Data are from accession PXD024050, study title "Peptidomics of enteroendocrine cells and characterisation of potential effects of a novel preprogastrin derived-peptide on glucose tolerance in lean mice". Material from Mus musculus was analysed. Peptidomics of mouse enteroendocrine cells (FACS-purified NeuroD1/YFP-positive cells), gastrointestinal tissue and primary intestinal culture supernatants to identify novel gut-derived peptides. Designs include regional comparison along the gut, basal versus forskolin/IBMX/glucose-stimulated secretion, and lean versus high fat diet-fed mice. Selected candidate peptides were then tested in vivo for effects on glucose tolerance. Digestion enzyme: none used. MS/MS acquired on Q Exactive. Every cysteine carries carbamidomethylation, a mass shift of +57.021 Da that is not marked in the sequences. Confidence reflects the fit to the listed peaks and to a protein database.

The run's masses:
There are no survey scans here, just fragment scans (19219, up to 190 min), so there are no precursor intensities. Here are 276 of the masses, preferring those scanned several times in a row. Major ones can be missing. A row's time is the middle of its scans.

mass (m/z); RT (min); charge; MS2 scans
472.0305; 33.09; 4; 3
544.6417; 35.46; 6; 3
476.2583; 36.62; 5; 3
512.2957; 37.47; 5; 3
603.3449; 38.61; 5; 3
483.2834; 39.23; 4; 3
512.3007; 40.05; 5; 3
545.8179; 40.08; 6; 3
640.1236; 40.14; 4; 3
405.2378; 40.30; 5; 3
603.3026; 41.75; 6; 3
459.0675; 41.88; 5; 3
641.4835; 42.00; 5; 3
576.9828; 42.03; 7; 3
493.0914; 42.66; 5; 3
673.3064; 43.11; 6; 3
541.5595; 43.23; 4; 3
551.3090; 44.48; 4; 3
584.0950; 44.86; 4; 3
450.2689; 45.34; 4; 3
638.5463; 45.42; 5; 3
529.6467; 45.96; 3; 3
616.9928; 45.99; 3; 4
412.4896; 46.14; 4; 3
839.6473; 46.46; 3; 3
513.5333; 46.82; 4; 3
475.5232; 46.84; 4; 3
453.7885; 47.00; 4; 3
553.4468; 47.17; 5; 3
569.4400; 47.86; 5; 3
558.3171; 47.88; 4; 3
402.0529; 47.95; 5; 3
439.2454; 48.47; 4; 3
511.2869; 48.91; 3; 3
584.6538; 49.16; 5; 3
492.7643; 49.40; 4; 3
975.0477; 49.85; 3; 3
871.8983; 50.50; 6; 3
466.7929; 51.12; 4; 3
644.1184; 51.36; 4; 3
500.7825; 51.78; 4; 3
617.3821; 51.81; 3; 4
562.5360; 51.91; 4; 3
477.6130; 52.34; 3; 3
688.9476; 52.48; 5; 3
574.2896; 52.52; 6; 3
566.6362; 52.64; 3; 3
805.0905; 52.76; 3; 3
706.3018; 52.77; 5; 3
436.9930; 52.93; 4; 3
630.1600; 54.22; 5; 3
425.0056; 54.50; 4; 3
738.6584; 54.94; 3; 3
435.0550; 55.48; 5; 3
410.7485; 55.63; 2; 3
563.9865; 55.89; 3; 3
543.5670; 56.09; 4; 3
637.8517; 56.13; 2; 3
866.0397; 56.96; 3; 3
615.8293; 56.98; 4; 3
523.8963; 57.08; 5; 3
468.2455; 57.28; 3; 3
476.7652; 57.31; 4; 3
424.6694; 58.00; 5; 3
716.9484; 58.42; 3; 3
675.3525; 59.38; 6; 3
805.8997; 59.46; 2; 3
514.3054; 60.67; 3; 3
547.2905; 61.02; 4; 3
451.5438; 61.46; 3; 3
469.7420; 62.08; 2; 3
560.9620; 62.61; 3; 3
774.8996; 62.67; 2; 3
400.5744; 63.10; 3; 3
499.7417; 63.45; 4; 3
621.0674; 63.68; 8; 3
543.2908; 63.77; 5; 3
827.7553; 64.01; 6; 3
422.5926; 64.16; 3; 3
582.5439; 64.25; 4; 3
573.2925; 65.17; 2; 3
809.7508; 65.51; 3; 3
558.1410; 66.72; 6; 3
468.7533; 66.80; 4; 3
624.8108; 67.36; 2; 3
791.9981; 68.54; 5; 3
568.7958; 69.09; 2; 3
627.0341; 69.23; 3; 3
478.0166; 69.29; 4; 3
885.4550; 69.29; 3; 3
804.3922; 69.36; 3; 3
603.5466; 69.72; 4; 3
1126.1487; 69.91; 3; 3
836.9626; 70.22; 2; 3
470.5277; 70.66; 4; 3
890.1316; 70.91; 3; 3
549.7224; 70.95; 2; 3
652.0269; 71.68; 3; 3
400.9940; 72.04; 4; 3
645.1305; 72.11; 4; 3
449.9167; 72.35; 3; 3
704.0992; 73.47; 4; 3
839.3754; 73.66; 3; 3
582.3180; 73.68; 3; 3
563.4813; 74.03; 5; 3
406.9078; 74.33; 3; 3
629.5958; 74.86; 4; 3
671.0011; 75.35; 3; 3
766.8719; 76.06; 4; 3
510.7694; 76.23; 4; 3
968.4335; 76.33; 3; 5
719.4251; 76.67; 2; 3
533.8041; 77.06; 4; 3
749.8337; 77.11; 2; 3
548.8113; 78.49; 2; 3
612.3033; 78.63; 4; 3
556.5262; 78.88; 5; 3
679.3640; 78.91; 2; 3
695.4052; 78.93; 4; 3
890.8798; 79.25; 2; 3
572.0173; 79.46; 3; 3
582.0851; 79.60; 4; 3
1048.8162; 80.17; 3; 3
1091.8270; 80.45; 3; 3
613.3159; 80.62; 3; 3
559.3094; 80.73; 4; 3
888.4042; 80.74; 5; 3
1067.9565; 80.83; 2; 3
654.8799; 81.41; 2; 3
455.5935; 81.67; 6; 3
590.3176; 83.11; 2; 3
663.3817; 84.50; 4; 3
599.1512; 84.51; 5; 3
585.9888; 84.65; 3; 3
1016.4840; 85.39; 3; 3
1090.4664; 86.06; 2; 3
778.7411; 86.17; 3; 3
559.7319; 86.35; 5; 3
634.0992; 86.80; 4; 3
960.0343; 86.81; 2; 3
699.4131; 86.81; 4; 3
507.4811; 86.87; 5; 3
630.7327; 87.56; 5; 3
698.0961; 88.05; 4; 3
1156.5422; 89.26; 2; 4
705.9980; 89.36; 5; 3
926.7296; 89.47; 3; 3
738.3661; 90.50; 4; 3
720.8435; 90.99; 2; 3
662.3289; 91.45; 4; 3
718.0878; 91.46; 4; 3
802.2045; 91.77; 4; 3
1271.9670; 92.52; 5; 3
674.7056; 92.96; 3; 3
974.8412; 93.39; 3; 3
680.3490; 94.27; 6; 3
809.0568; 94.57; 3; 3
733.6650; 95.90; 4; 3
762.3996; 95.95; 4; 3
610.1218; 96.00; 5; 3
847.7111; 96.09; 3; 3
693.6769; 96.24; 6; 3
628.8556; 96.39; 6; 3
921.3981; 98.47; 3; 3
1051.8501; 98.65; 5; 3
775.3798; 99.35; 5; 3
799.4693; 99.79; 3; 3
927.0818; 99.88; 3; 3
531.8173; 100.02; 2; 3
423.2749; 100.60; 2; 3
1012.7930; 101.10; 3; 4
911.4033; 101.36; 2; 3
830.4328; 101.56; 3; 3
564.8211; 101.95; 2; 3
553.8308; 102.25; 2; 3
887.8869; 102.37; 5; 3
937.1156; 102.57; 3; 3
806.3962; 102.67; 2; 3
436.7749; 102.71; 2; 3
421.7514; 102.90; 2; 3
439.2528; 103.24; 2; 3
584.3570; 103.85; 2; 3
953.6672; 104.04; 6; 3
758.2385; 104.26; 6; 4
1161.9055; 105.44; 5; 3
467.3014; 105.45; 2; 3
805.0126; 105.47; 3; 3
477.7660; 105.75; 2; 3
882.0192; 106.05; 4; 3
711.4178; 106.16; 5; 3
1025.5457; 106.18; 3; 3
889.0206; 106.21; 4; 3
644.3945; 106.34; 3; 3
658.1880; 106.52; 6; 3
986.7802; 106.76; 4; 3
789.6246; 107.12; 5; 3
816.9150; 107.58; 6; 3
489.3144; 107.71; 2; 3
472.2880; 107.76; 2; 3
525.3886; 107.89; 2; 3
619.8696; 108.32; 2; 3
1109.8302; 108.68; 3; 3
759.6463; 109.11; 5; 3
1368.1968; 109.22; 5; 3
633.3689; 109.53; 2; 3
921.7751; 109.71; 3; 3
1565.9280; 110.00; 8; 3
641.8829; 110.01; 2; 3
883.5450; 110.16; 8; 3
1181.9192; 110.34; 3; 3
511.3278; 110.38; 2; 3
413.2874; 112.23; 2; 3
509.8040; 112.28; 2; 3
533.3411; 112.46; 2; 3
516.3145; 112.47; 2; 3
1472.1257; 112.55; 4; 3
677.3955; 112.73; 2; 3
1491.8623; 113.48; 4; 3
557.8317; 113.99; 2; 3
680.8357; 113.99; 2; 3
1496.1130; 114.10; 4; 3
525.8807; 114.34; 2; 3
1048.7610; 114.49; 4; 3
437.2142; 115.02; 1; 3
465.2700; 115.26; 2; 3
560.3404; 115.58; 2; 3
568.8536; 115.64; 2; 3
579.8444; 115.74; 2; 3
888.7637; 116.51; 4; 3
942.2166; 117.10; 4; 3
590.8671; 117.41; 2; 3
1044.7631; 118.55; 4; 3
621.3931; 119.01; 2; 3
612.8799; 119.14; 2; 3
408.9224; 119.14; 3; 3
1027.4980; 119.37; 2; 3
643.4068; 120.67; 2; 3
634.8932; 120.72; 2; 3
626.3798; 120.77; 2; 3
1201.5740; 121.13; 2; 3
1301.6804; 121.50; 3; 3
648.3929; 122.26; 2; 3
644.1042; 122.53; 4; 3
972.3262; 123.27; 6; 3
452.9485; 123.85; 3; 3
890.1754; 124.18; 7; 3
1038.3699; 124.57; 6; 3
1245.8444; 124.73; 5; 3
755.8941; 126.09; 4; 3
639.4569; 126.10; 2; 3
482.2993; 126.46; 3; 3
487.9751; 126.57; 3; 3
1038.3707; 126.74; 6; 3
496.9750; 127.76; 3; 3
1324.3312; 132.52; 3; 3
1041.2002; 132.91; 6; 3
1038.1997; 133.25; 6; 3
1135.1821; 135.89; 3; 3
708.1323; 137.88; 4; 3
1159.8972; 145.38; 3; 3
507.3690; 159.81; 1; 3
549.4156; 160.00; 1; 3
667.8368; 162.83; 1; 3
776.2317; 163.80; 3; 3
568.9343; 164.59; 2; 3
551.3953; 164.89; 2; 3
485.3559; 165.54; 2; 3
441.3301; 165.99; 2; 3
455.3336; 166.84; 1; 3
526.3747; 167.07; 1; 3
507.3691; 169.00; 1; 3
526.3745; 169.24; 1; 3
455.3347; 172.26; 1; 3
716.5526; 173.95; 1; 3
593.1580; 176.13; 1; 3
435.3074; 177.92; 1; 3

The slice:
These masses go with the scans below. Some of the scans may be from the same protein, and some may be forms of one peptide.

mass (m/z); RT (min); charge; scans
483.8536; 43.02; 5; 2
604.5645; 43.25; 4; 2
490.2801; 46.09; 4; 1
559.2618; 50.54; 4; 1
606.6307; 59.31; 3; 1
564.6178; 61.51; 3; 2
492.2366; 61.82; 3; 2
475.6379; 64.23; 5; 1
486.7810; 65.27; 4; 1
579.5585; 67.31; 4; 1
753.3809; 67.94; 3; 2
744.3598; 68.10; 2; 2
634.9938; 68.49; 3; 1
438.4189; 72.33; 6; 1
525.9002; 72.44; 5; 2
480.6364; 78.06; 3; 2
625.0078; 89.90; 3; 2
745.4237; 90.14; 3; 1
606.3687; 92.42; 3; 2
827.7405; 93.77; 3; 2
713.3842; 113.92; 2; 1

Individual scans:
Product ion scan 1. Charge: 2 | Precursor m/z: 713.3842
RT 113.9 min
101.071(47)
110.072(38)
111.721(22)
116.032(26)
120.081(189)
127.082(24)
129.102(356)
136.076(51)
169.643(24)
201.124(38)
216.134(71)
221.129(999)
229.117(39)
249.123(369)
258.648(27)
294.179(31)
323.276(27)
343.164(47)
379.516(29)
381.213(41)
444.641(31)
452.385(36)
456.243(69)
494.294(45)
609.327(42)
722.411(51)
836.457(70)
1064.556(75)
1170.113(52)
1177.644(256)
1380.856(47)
Annotation:
294.179 y2 +KF
381.213 y3 +S
494.294 y4 +L
609.327 y5 +D
722.411 y6 +L
836.457 y7 +N
1064.556 y9 +DL
1177.644 y10 +L
249.123 b2 +TF
221.129 a2
201.124 int LS
216.134 int SK
229.117 int LD
343.164 int DLN
456.243 int LDLN
120.081 imm(F)
Best match: TFLDLNLDLSKF (99%)
Source protein: NADH dehydrogenase [ubiquinone] flavoprotein 3, mitochondrial (Ndufv3, Q8BK30)

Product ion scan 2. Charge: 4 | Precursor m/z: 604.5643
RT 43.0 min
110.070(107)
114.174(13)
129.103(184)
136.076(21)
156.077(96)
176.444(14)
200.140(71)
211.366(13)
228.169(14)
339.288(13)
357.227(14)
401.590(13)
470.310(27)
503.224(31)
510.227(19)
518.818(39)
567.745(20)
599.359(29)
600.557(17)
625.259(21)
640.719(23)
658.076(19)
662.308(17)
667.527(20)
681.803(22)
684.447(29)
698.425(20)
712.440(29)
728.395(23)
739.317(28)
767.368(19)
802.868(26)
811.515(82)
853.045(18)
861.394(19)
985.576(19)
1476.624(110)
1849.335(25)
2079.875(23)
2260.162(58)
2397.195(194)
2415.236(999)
Annotation:
156.077 y1 +H
503.224 y4 +PYS
861.394 y7 +SDR
510.227 y9^2 +GT
567.745 y10^2 +D
625.259 y11^2 +D
681.803 y12^2 +I
1476.624 y13 +N
802.868 y14^2 +K
599.359 b6
712.440 b7 +I
811.515 b8 +V
470.310 b9^2 +K
2260.162 b21
518.818 b10-17^2
684.447 a7
2415.236 parent
110.070 imm(H)
136.076 imm(Y)
Best match: SGRKAVIVKNIDDGTSDRPYSH (99%)
Source protein: Large ribosomal subunit protein eL27 (Rpl27, P61358)

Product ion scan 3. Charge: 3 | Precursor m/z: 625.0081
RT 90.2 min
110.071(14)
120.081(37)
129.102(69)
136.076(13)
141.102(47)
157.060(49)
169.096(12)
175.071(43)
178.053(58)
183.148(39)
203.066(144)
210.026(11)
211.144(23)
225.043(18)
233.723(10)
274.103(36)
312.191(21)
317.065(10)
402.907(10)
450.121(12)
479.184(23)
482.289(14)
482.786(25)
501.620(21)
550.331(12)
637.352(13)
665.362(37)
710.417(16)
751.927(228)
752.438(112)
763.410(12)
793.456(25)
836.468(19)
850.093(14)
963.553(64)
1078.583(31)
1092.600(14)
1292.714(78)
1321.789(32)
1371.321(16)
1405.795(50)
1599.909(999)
Annotation:
550.331 y4
665.362 y5 +D
793.456 y6 +K
963.553 y8 +GI
482.289 y8^2
1078.583 y9 +D
1292.714 y11 +TL
1405.795 y12 +L
751.927 y13^2 +P
1599.909 y14 +P
203.066 b2 +SD
274.103 b3 +A
175.071 a2
141.102 int AP-28
169.096 int AP
183.148 int PL-28
211.144 int PL
312.191 int PLT
637.352 int PPLTLD
136.076 imm(Y)
Best match: SDAPPLTLDGIKDRVLY (99%)
Source protein: Acyl carrier protein, mitochondrial (Ndufab1, Q9CR21)

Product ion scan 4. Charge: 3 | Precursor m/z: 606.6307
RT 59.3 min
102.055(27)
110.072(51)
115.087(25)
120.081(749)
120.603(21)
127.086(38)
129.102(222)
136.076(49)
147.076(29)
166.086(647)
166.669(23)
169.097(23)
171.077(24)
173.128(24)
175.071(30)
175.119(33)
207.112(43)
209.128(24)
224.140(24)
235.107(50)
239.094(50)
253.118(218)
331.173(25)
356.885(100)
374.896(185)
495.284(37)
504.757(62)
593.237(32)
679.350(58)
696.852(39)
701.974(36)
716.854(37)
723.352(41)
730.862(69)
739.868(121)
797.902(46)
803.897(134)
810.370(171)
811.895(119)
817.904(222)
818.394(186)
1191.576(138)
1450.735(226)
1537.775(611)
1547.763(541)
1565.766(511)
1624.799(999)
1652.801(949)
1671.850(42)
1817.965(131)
Annotation:
166.086 y1 +F
253.118 y2 +S
504.757 y10^2
175.071 b2 +SS
331.173 b3 +R
810.370 b8
1191.576 b12
739.868 b15^2 +ISS
1565.766 b16 +S
1652.801 b17 +S
235.107 y2-18
730.862 b15-18^2
1547.763 b16-18
817.904 b17-18^2
818.394 b17-17^2
147.076 a2
1537.775 a16
1624.799 a17
120.081 imm(F)
Best match: SSRSFTSGPGARISSSSF (90%)
Source protein: Keratin, type II cytoskeletal 8 (Krt8, P11679) (or a close relative)

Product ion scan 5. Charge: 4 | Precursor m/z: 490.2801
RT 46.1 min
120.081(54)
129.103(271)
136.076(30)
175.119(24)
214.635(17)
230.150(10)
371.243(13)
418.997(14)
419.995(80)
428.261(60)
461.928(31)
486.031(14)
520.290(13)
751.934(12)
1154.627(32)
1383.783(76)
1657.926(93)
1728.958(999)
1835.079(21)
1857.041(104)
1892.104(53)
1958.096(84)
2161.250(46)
Annotation:
175.119 y1 +R
428.261 y4 +PVG
214.635 y4^2
520.290 y14^3
1657.926 y15 +V
1728.958 y16 +A
1857.041 y17 +K
230.150 b2 +TK
1383.783 b13
461.928 b13^3
486.031 parent-17^4
1958.096 parent
120.081 imm(F)
Best match: TKAVSRSQRAGLQFPVGR (90%)
Source protein: Histone H2A.Z (H2az1, P0C0S6)

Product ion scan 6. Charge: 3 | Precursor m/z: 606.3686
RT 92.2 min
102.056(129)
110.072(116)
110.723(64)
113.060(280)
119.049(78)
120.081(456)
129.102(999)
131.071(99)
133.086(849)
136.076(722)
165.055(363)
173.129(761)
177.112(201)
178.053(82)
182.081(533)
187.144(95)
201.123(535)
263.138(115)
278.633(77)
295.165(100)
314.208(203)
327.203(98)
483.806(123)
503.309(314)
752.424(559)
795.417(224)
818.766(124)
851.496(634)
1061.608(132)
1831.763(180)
Annotation:
182.081 y1 +Y
295.165 y2 +L
752.424 y6
851.496 y7 +V
201.123 b2 +SL
314.208 b3 +L
483.806 b9^2
173.129 a2
136.076 imm(Y)
Best match: SLLLKNSPLVSRLTLY (90%)
Source protein: Malate dehydrogenase, mitochondrial (Mdh2, P08249)

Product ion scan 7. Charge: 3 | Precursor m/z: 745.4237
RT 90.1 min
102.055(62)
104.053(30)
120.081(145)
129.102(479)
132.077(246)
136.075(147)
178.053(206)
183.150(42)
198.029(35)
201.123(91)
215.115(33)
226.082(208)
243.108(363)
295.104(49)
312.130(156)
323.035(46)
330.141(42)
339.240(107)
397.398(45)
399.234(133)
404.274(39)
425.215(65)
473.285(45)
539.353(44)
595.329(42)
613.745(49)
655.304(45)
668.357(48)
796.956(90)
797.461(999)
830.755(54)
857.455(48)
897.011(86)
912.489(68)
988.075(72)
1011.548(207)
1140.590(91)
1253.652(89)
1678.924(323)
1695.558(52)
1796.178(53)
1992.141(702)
Annotation:
473.285 y4
797.461 y7 +PNI
399.234 y7^2
912.489 y8 +D
1011.548 y9 +V
1140.590 y10 +E
1678.924 y15
1992.141 y18 +SLL
243.108 b2 +NQ
330.141 b3 +S
988.075 y18-17^2
226.082 b2-17
312.130 b3-18
425.215 b4-18
215.115 a2
201.123 int SL
339.240 int PLK
102.055 imm(E)
Best match: NQSLLSPLKLEVDPNIQAVR (90%)
Source protein: Keratin, type II cytoskeletal 8 (Krt8, P11679) (or a close relative)

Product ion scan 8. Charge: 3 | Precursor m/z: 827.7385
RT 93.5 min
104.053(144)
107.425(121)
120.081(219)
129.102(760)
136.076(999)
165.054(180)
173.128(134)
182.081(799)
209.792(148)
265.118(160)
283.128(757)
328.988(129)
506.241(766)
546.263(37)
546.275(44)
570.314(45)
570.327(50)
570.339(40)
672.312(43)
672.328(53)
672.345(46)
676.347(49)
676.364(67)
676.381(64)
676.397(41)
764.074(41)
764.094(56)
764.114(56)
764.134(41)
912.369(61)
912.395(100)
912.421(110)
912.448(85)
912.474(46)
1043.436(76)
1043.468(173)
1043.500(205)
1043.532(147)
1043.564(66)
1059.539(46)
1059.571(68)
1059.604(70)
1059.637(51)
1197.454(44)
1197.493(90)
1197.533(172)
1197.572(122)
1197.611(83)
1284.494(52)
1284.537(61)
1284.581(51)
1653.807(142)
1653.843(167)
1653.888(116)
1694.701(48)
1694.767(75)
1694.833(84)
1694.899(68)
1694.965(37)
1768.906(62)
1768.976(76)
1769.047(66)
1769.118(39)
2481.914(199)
Annotation:
182.081 y1 +Y
283.128 y2 +T
506.241 b4
912.421 b8
1197.572 b11 +VEG
1043.500 b19^2
265.118 a2
104.053 imm(M)
136.076 imm(Y)
Best match: [Acetyl]-SYGRPPPDVEGMTSLKVDNLTY (90%)
Source protein: Serine/arginine-rich splicing factor 2 (Srsf2, Q62093)

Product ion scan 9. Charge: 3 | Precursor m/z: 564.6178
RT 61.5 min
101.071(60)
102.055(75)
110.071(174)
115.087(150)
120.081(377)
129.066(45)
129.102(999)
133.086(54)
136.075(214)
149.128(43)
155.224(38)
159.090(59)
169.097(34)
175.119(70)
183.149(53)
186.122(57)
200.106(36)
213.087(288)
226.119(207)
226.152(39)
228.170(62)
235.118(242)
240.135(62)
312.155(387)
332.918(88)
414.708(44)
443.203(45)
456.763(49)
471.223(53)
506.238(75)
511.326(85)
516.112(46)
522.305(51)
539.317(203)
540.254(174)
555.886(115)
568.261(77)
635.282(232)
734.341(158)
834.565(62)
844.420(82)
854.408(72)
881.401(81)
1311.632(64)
Annotation:
443.203 y3 +HTW
540.254 y4 +P
228.170 b2 +KV
539.317 b5 +PDV
312.155 y5-18^2
568.261 y10-18^2
511.326 a5
101.071 imm(Q)
102.055 imm(E)
110.071 imm(H)
159.090 imm(W)
Best match: KVPDVPQGTETPHTW (90%)
Source protein: Mitotic interactor and substrate of PLK1 (Misp, Q9D279)

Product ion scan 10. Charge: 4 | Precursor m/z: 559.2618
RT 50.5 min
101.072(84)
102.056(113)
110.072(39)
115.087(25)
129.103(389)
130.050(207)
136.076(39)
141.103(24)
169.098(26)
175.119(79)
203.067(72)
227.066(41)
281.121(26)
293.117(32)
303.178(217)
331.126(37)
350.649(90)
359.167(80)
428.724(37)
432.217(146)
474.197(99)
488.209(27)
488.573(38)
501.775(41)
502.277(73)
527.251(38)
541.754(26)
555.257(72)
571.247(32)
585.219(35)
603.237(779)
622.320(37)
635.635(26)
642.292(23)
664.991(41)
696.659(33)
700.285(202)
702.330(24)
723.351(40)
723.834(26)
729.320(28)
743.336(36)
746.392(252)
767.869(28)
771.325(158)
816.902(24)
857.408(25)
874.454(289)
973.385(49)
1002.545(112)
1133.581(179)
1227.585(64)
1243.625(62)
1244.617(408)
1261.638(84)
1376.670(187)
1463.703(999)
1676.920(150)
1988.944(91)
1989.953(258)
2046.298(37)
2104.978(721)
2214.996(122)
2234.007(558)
Annotation:
175.119 y1 +R
303.178 y2 +Q
432.217 y3 +E
746.392 y5 +WK
874.454 y6 +Q
1002.545 y7 +K
501.775 y7^2
1133.581 y8 +M
1261.638 y9 +Q
1376.670 y10 +D
1463.703 y11 +S
488.573 y11^3
767.869 y12^2 +A
1989.953 y16
2104.978 y17 +D
702.330 y17^3
130.050 b1 +[Acetyl]-S
488.209 b4 +DSR
603.237 b5 +D
700.285 b6 +P
350.649 b6^2
771.325 b7 +A
973.385 b9 +SD
428.724 y6-18^2
1243.625 y9-18
1244.617 y9-17
622.320 y9-18^2
723.351 y11-18^2
723.834 y11-17^2
227.066 b2-18
585.219 b5-18
293.117 b5-18^2
102.056 a1
2234.007 parent
141.103 int PA-28
169.098 int PA
203.067 int DS
331.126 int SDQ
359.167 int DSR
474.197 int DSRD
101.072 imm(Q)
Best match: [Acetyl]-SDSRDPASDQMKQWKEQR (99%)
Source protein: Catalase (Cat, P24270)

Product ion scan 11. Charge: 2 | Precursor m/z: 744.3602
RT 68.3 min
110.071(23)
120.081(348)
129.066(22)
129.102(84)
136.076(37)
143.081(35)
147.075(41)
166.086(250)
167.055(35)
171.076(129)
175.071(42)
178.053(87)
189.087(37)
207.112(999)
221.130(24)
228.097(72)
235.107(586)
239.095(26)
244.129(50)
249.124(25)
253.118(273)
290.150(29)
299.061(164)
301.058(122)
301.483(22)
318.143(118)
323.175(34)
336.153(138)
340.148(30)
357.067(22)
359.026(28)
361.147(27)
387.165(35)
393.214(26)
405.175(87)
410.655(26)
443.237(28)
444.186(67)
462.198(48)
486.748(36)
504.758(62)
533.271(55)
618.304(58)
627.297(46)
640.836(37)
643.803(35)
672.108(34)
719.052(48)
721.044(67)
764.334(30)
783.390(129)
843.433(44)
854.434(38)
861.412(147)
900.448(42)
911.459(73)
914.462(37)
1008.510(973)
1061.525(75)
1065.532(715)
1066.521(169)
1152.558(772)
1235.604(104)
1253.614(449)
Compared with scan 4, the neutral mass is about 330.16 Da lighter. Recurring here: scan 4's y1, y2 and y10^2. Moved by the same mass: scan 4's b12 to 861.412 (b9 here), b16 to 1235.604 (b13 here).
Annotation:
166.086 y1 +F
253.118 y2 +S
340.148 y3 +S
627.297 y6 +ISS
783.390 y7 +R
854.434 y8 +A
911.459 y9 +G
1008.510 y10 +P
504.758 y10^2
1065.532 y11 +G
533.271 y11^2
1152.558 y12 +S
1253.614 y13 +T
235.107 b2 +SF
336.153 b3 +T
861.412 b9
1061.525 b11 +IS
1235.604 b13 +SS
618.304 b13^2
318.143 b3-18
405.175 b4-18
462.198 b5-18
207.112 a2
129.066 int GA
147.075 int SS-28
171.076 int TS-18
175.071 int SS
189.087 int TS
249.124 int FT
120.081 imm(F)
Best match: SFTSGPGARISSSSF (99%)
Source protein: Keratin, type II cytoskeletal 8 (Krt8, P11679) (or a close relative)

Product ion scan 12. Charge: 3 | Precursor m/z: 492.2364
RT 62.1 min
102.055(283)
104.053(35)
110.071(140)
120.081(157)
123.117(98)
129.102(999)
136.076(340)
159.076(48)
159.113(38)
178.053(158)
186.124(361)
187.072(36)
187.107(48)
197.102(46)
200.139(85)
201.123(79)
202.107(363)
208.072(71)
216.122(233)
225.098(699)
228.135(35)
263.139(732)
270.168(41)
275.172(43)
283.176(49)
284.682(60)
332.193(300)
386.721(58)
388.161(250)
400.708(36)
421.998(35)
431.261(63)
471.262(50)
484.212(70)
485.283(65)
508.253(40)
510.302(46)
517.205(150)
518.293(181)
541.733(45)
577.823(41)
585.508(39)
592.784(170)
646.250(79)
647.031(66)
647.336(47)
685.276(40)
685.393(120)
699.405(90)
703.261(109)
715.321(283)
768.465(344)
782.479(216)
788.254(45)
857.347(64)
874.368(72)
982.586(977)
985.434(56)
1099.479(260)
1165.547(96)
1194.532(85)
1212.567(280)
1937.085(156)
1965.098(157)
Annotation:
263.139 y2 +PF
386.721 y7^2
225.098 b2 +SH
388.161 b3 +Y
517.205 b4 +E
646.250 b5 +E
703.261 b6 +G
857.347 b8 +PG
985.434 b9 +K
1099.479 b10 +N
1212.567 b11 +L
484.212 b9-18^2
541.733 b10-17^2
197.102 a2
283.176 int PGK
510.302 int PGKNL
102.055 imm(E)
110.071 imm(H)
120.081 imm(F)
136.076 imm(Y)
Best match: SHYEEGPGKNLPF (99%)
Source protein: Cytochrome c oxidase subunit 7C, mitochondrial (Cox7c, P17665)
Probably mixed in: GKDAVEDLESVGKGA [z=3] - b2 186.124, y3 275.172, y4 332.193, y5 431.261, y6 518.293, y7 647.336, b7 715.321

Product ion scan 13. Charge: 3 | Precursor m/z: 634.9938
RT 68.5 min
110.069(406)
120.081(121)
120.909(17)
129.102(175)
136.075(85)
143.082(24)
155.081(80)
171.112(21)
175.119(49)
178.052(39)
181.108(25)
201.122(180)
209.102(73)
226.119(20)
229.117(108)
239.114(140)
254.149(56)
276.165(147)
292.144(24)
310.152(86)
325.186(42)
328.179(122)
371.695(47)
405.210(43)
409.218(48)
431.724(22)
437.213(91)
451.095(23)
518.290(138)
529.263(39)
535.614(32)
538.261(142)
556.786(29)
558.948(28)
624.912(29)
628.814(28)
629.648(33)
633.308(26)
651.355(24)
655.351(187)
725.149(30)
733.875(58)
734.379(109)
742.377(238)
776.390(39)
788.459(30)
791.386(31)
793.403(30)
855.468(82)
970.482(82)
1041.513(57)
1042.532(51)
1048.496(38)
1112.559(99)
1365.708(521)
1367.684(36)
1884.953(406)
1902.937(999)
Annotation:
175.119 y1 +R
276.165 y2 +T
405.210 y3 +E
518.290 y4 +I
655.351 y5 +H
328.179 y5^2
742.377 y6 +S
371.695 y6^2
855.468 y7 +L
970.482 y8 +D
1041.513 y9 +A
1112.559 y10 +A
556.786 y10^2
1365.708 y13 +PGV
733.875 y14^2 +T
229.117 b2 +DI
437.213 b4 +AH
538.261 b5 +T
431.724 b9^2
1048.496 b11 +AD
793.403 y15-18^2
1367.684 b14-18
201.122 a2
409.218 a4
143.082 int AA
155.081 int PG
171.112 int VA
181.108 int AH-28
209.102 int AH
239.114 int HT
254.149 int PGV
310.152 int AHT
325.186 int PGVA
110.069 imm(H)
Best match: DIAHTPGVAADLSHIETR (99%)
Source protein: Malate dehydrogenase, mitochondrial (Mdh2, P08249)

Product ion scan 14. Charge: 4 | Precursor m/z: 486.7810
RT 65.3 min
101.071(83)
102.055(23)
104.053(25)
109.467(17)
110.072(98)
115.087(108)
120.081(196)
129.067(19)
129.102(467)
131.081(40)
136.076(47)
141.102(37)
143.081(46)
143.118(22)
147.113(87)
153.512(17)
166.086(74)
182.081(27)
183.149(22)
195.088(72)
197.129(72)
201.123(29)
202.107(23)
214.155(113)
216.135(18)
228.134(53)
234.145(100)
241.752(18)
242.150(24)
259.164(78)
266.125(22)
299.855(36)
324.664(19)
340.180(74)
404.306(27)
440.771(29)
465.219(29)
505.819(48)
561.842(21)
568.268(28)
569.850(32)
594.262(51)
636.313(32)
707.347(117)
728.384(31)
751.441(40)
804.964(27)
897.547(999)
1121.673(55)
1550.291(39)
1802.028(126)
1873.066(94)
Annotation:
147.113 y1 +K
234.145 y2 +S
897.547 y8
299.855 y8^3
505.819 y9^2 +I
569.850 y10^2 +Q
1802.028 y16
1873.066 y17 +A
143.081 b2 +AA
465.219 b5 +GHQ
594.262 b6 +E
707.347 b7 +L
129.102 y1-18
216.135 y2-18
1121.673 y10-17
115.087 a2
129.067 int AG
195.088 int GH
201.123 int LS
214.155 int QI-28
228.134 int VQ
242.150 int QI
266.125 int HQ
101.071 imm(Q)
102.055 imm(E)
110.072 imm(H)
Best match: AAGHQELVQIPSRPLLSK (99%)
Source protein: Mitotic interactor and substrate of PLK1 (Misp, Q9D279)

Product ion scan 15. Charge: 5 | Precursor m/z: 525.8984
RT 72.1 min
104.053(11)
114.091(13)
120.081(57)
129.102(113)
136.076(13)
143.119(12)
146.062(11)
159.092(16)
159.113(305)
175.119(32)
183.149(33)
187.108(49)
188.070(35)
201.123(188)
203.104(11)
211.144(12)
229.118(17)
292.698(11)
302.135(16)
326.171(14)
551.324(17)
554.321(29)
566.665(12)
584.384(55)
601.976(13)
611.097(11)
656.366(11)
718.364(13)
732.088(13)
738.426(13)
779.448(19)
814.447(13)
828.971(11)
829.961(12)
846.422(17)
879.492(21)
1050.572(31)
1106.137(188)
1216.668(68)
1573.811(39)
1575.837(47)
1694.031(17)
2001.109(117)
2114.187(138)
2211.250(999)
Annotation:
175.119 y1 +R
584.384 y5
292.698 y5^2
551.324 y9^2
1216.668 y10 +D
779.448 y13^2 +VNK
828.971 y14^2 +V
879.492 y15^2 +T
2001.109 y17 +DK
2114.187 y18 +L
2211.250 y19 +P
1106.137 y19^2
187.108 b2 +SV
302.135 b3 +D
1050.572 b10-18
159.113 a2
183.149 int IP-28
201.123 int TV
211.144 int IP
229.118 int DI
326.171 int DIP
120.081 imm(F)
Best match: SVDIPLDKTVVNKDVFRDPALKR (99%)
Source protein: Large ribosomal subunit protein eL27 (Rpl27, P61358)

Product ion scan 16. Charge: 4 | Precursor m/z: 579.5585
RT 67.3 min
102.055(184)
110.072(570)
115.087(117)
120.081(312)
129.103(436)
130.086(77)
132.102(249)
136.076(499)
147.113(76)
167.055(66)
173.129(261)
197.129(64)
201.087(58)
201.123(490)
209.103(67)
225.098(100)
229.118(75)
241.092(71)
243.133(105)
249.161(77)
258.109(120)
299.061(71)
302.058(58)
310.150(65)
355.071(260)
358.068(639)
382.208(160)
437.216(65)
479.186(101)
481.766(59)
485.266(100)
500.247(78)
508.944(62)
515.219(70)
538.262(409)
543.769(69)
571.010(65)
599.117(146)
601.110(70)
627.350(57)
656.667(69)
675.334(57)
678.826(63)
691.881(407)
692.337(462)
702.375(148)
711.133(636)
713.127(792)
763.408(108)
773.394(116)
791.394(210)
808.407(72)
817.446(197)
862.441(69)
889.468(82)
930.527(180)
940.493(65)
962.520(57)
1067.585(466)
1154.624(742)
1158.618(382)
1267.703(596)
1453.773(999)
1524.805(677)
Against scan 13, this peptide measures about 412.25 Da heavier. The peaks in common include scan 13's b2, b4 and b5. Moved by the same mass: scan 13's y3 to 817.446 (y7 here), y4 to 930.527 (y8 here), y5 to 1067.585 (y9 here), y6 to 1154.624 (y10 here), y7 to 1267.703 (y11 here).
Annotation:
147.113 y1 +K
817.446 y7
930.527 y8 +I
1067.585 y9 +H
1154.624 y10 +S
1267.703 y11 +L
691.881 y12^2 +D
1453.773 y13 +A
485.266 y13^3
1524.805 y14 +A
508.944 y14^3
889.468 y17^2 +PGV
229.118 b2 +DI
437.216 b4 +AH
538.262 b5 +T
692.337 b7 +PG
791.394 b8 +V
862.441 b9 +A
129.103 y1-18
130.086 y1-17
773.394 b8-18
201.123 a2
763.408 a8
209.103 int AH
225.098 int SH
243.133 int IE
258.109 int AAD
310.150 int AHT
102.055 imm(E)
110.072 imm(H)
Best match: DIAHTPGVAADLSHIETRANVK (99%)
Source protein: Malate dehydrogenase, mitochondrial (Mdh2, P08249)

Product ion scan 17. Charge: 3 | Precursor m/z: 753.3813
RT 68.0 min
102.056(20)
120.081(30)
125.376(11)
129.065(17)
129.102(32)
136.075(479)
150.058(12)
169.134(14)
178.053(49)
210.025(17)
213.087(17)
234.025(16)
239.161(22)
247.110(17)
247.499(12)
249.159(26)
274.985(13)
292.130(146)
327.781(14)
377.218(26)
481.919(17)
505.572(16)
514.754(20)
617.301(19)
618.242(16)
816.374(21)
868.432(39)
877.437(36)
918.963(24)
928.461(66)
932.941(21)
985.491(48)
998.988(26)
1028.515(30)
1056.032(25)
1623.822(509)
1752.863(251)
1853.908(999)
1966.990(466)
Annotation:
150.058 y1 +M
1028.515 y9
1623.822 y14
1752.863 y15 +E
1853.908 y16 +T
1966.990 y17 +L
129.065 b2 +AG
292.130 b3 +Y
102.056 imm(E)
136.075 imm(Y)
Best match: AGYLTEPVNREPPSREAQLM (90%)
Source protein: Glycerol-3-phosphate dehydrogenase, mitochondrial (Gpd2, Q64521)

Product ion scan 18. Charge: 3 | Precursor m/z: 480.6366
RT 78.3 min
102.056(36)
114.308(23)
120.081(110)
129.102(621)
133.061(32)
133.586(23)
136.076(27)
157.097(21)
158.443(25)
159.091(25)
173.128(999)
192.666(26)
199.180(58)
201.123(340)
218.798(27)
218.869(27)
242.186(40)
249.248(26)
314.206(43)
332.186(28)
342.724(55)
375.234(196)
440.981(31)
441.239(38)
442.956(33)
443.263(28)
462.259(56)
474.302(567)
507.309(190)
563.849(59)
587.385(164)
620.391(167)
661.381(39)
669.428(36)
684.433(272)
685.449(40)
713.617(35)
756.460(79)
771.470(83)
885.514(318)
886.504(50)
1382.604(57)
Relative to scan 6, this peptide measures about 377.20 Da lighter. Recurring here: scan 6's b2 and b3. Moved by the same mass: that scan's y6 to 375.234 (y3 here), y7 to 474.302 (y4 here).
Annotation:
375.234 y3 +SRL
474.302 y4 +V
587.385 y5 +L
684.433 y6 +P
342.724 y6^2
771.470 y7 +S
885.514 y8 +N
443.263 y8^2
507.309 y9^2 +K
563.849 y10^2 +L
620.391 y11^2 +L
201.123 b2 +SL
314.206 b3 +L
669.428 b6 +LKN
756.460 b7 +S
173.128 a2
242.186 int LK
Best match: SLLLKNSPLVSRL (99%)
Source protein: Malate dehydrogenase, mitochondrial (Mdh2, P08249)

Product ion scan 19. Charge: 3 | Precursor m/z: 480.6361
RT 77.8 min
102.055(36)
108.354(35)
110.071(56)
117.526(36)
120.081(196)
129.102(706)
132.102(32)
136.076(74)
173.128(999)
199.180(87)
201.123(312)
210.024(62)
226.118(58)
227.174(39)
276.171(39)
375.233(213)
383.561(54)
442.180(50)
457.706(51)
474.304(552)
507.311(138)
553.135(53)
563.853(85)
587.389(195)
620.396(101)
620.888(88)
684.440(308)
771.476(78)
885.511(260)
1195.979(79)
The same precursor as scan 18. Recurring here: scan 18's y4, y5, y6, y7, y8, y9^2, y10^2 and y11^2.
Annotation:
132.102 y1 +L
375.233 y3 +SR
474.304 y4 +V
587.389 y5 +L
684.440 y6 +P
771.476 y7 +S
885.511 y8 +N
507.311 y9^2 +K
563.853 y10^2 +L
620.396 y11^2 +L
201.123 b2 +SL
173.128 a2
199.180 int LL-28
227.174 int LL
Best match: SLLLKNSPLVSRL (99%)
Source protein: Malate dehydrogenase, mitochondrial (Mdh2, P08249)

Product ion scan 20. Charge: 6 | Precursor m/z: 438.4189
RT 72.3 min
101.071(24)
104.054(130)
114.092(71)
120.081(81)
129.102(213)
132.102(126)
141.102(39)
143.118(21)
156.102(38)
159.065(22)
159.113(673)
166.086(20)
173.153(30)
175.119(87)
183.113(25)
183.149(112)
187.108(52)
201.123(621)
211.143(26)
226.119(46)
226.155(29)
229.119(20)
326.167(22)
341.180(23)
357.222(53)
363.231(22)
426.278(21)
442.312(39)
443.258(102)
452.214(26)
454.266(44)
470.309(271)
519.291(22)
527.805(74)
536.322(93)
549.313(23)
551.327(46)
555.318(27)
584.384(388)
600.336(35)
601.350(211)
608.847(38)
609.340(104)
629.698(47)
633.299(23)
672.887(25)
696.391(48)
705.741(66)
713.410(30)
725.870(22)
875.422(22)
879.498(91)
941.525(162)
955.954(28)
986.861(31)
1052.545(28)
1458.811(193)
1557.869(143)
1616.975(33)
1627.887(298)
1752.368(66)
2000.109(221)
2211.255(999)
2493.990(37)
Same neutral mass as scan 15, at another charge and at about the same time. Shared peaks include scan 15's b2, y1, y5, y9^2, y15^2 and y19.
Annotation:
175.119 y1 +R
584.384 y5
551.327 y9^2
608.847 y10^2 +D
672.887 y11^2 +K
1458.811 y12 +N
1557.869 y13 +V
879.498 y15^2 +TV
2211.255 y19
187.108 b2 +SV
470.309 y4-17
600.336 y10-17^2
696.391 b13-18^2
159.113 a2
183.113 int TV-18
183.149 int IP-28
201.123 int TV
211.143 int IP
229.119 int DI
326.167 int DIP
454.266 int PLDK
120.081 imm(F)
Best match: SVDIPLDKTVVNKDVFRDPALKR (90%)
Source protein: Large ribosomal subunit protein eL27 (Rpl27, P61358)

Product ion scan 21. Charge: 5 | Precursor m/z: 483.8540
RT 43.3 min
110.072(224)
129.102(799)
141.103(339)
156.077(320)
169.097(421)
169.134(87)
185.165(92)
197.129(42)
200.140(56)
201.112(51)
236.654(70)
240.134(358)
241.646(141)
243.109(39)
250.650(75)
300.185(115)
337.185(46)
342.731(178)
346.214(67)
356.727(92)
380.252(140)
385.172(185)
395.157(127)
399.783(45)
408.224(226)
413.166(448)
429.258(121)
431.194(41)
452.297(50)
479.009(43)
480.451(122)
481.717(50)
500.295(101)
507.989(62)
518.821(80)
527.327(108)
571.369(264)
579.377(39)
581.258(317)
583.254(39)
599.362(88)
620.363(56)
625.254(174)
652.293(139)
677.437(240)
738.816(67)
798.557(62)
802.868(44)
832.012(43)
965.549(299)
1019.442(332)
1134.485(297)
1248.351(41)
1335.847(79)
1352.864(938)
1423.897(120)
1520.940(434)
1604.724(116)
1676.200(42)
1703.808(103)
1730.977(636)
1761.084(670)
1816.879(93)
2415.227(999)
Same neutral mass as scan 2, at another charge and at about the same time. Recurring here: scan 2's b6, y1, y11^2 and y14^2.
Annotation:
156.077 y1 +H
243.109 y2 +S
431.194 y7^2
481.717 y8^2 +T
1019.442 y9 +G
1134.485 y10 +D
625.254 y11^2 +D
738.816 y13^2 +NI
1604.724 y14 +K
802.868 y14^2
1703.808 y15 +V
1816.879 y16 +I
429.258 b4
500.295 b5 +A
250.650 b5^2
599.362 b6 +V
300.185 b6^2
356.727 b7^2 +I
527.327 b10^2 +VKN
241.646 b5-18^2
518.821 b10-17^2
571.369 a6
480.451 parent-17^5
2415.227 parent
110.072 imm(H)
Best match: SGRKAVIVKNIDDGTSDRPYSH (99%)
Source protein: Large ribosomal subunit protein eL27 (Rpl27, P61358)

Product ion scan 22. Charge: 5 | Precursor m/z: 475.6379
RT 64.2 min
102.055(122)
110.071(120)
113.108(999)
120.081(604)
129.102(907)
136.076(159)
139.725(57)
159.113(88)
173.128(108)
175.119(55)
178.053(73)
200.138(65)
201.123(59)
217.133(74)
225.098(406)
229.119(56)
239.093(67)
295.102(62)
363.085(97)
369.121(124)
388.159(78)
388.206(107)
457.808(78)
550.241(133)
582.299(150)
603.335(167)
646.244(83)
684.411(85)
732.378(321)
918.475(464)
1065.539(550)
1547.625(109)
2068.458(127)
Relative to scan 12, the neutral mass is about 899.47 Da heavier. Shared peaks include that scan's b2, b3 and b5.
Annotation:
175.119 y1 +R
603.335 y4 +NKW
732.378 y5 +E
918.475 y7 +SV
1065.539 y8 +F
388.206 y9^3 +P
225.098 b2 +SH
388.159 b3 +Y
646.244 b5 +EE
550.241 b10^2
201.123 int VE-28
229.119 int VE
102.055 imm(E)
110.071 imm(H)
120.081 imm(F)
136.076 imm(Y)
Best match: SHYEEGPGKNLPFSVENKWR (99%)
Source protein: Cytochrome c oxidase subunit 7C, mitochondrial (Cox7c, P17665)

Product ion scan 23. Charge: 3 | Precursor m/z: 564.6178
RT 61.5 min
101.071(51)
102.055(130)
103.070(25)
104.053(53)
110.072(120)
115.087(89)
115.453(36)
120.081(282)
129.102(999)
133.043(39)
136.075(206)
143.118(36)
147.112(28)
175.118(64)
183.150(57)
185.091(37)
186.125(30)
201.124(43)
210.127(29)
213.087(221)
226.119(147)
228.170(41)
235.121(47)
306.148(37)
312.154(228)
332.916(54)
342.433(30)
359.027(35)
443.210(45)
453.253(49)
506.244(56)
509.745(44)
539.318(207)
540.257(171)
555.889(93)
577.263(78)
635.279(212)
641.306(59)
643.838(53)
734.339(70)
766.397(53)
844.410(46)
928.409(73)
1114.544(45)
The same precursor as scan 9 and at about the same time. Shared peaks include scan 9's b2, b5, y3 and y4.
Annotation:
306.148 y2 +TW
443.210 y3 +H
540.257 y4 +P
641.306 y5 +T
928.409 y8 +GTE
577.263 y10^2 +PQ
228.170 b2 +KV
539.318 b5 +PDV
312.154 y5-18^2
101.071 imm(Q)
102.055 imm(E)
110.072 imm(H)
Best match: KVPDVPQGTETPHTW (99%)
Source protein: Mitotic interactor and substrate of PLK1 (Misp, Q9D279)

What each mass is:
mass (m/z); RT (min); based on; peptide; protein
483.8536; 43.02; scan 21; SGRKAVIVKNIDDGTSDRPYSH; Rpl27
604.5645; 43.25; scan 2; SGRKAVIVKNIDDGTSDRPYSH; Rpl27
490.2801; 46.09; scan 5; TKAVSRSQRAGLQFPVGR; H2az1
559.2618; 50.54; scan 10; [Acetyl]-SDSRDPASDQMKQWKEQR; Cat
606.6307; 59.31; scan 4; SSRSFTSGPGARISSSSF; Krt8 (or a close relative)
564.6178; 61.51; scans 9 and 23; KVPDVPQGTETPHTW; Misp
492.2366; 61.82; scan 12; SHYEEGPGKNLPF; Cox7c
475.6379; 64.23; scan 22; SHYEEGPGKNLPFSVENKWR; Cox7c
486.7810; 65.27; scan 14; AAGHQELVQIPSRPLLSK; Misp
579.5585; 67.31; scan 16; DIAHTPGVAADLSHIETRANVK; Mdh2
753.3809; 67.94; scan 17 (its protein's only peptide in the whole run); AGYLTEPVNREPPSREAQLM; Gpd2 (rests on one peptide)
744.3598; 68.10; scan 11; SFTSGPGARISSSSF; Krt8 (or a close relative)
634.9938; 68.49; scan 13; DIAHTPGVAADLSHIETR; Mdh2
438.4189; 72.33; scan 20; SVDIPLDKTVVNKDVFRDPALKR; Rpl27
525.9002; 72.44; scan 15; SVDIPLDKTVVNKDVFRDPALKR; Rpl27
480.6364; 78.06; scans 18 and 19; SLLLKNSPLVSRL; Mdh2
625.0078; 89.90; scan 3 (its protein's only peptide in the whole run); SDAPPLTLDGIKDRVLY; Ndufab1 (rests on one peptide)
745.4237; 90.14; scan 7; NQSLLSPLKLEVDPNIQAVR; Krt8 (or a close relative)
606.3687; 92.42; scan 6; SLLLKNSPLVSRLTLY; Mdh2
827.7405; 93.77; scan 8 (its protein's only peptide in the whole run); [Acetyl]-SYGRPPPDVEGMTSLKVDNLTY; Srsf2 (rests on one peptide)
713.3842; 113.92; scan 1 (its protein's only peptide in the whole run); TFLDLNLDLSKF; Ndufv3 (rests on one peptide)

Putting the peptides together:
- Scans 2, 15, 20 and 21: 2 peptides of Large ribosomal subunit protein eL27 (Rpl27, P61358). These scans cover residues 19-40 and 86-108 of its 136 residues.
- Scans 4, 7 and 11: 3 peptides of Keratin, type II cytoskeletal 8 (Krt8, P11679). These scans cover residues 21-38 and 75-94 of its 490 residues.
- Scans 6, 13, 16, 18 and 19: 4 peptides of Malate dehydrogenase, mitochondrial (Mdh2, P08249). These scans cover residues 41-78 of its 338 residues.
- Scans 9, 14 and 23: 2 peptides of Mitotic interactor and substrate of PLK1 (Misp, Q9D279). These scans cover residues 285-302 and 478-492 of its 648 residues.
- Scans 12 and 22: 2 peptides of Cytochrome c oxidase subunit 7C, mitochondrial (Cox7c, P17665). These scans cover residues 17-36 of its 63 residues.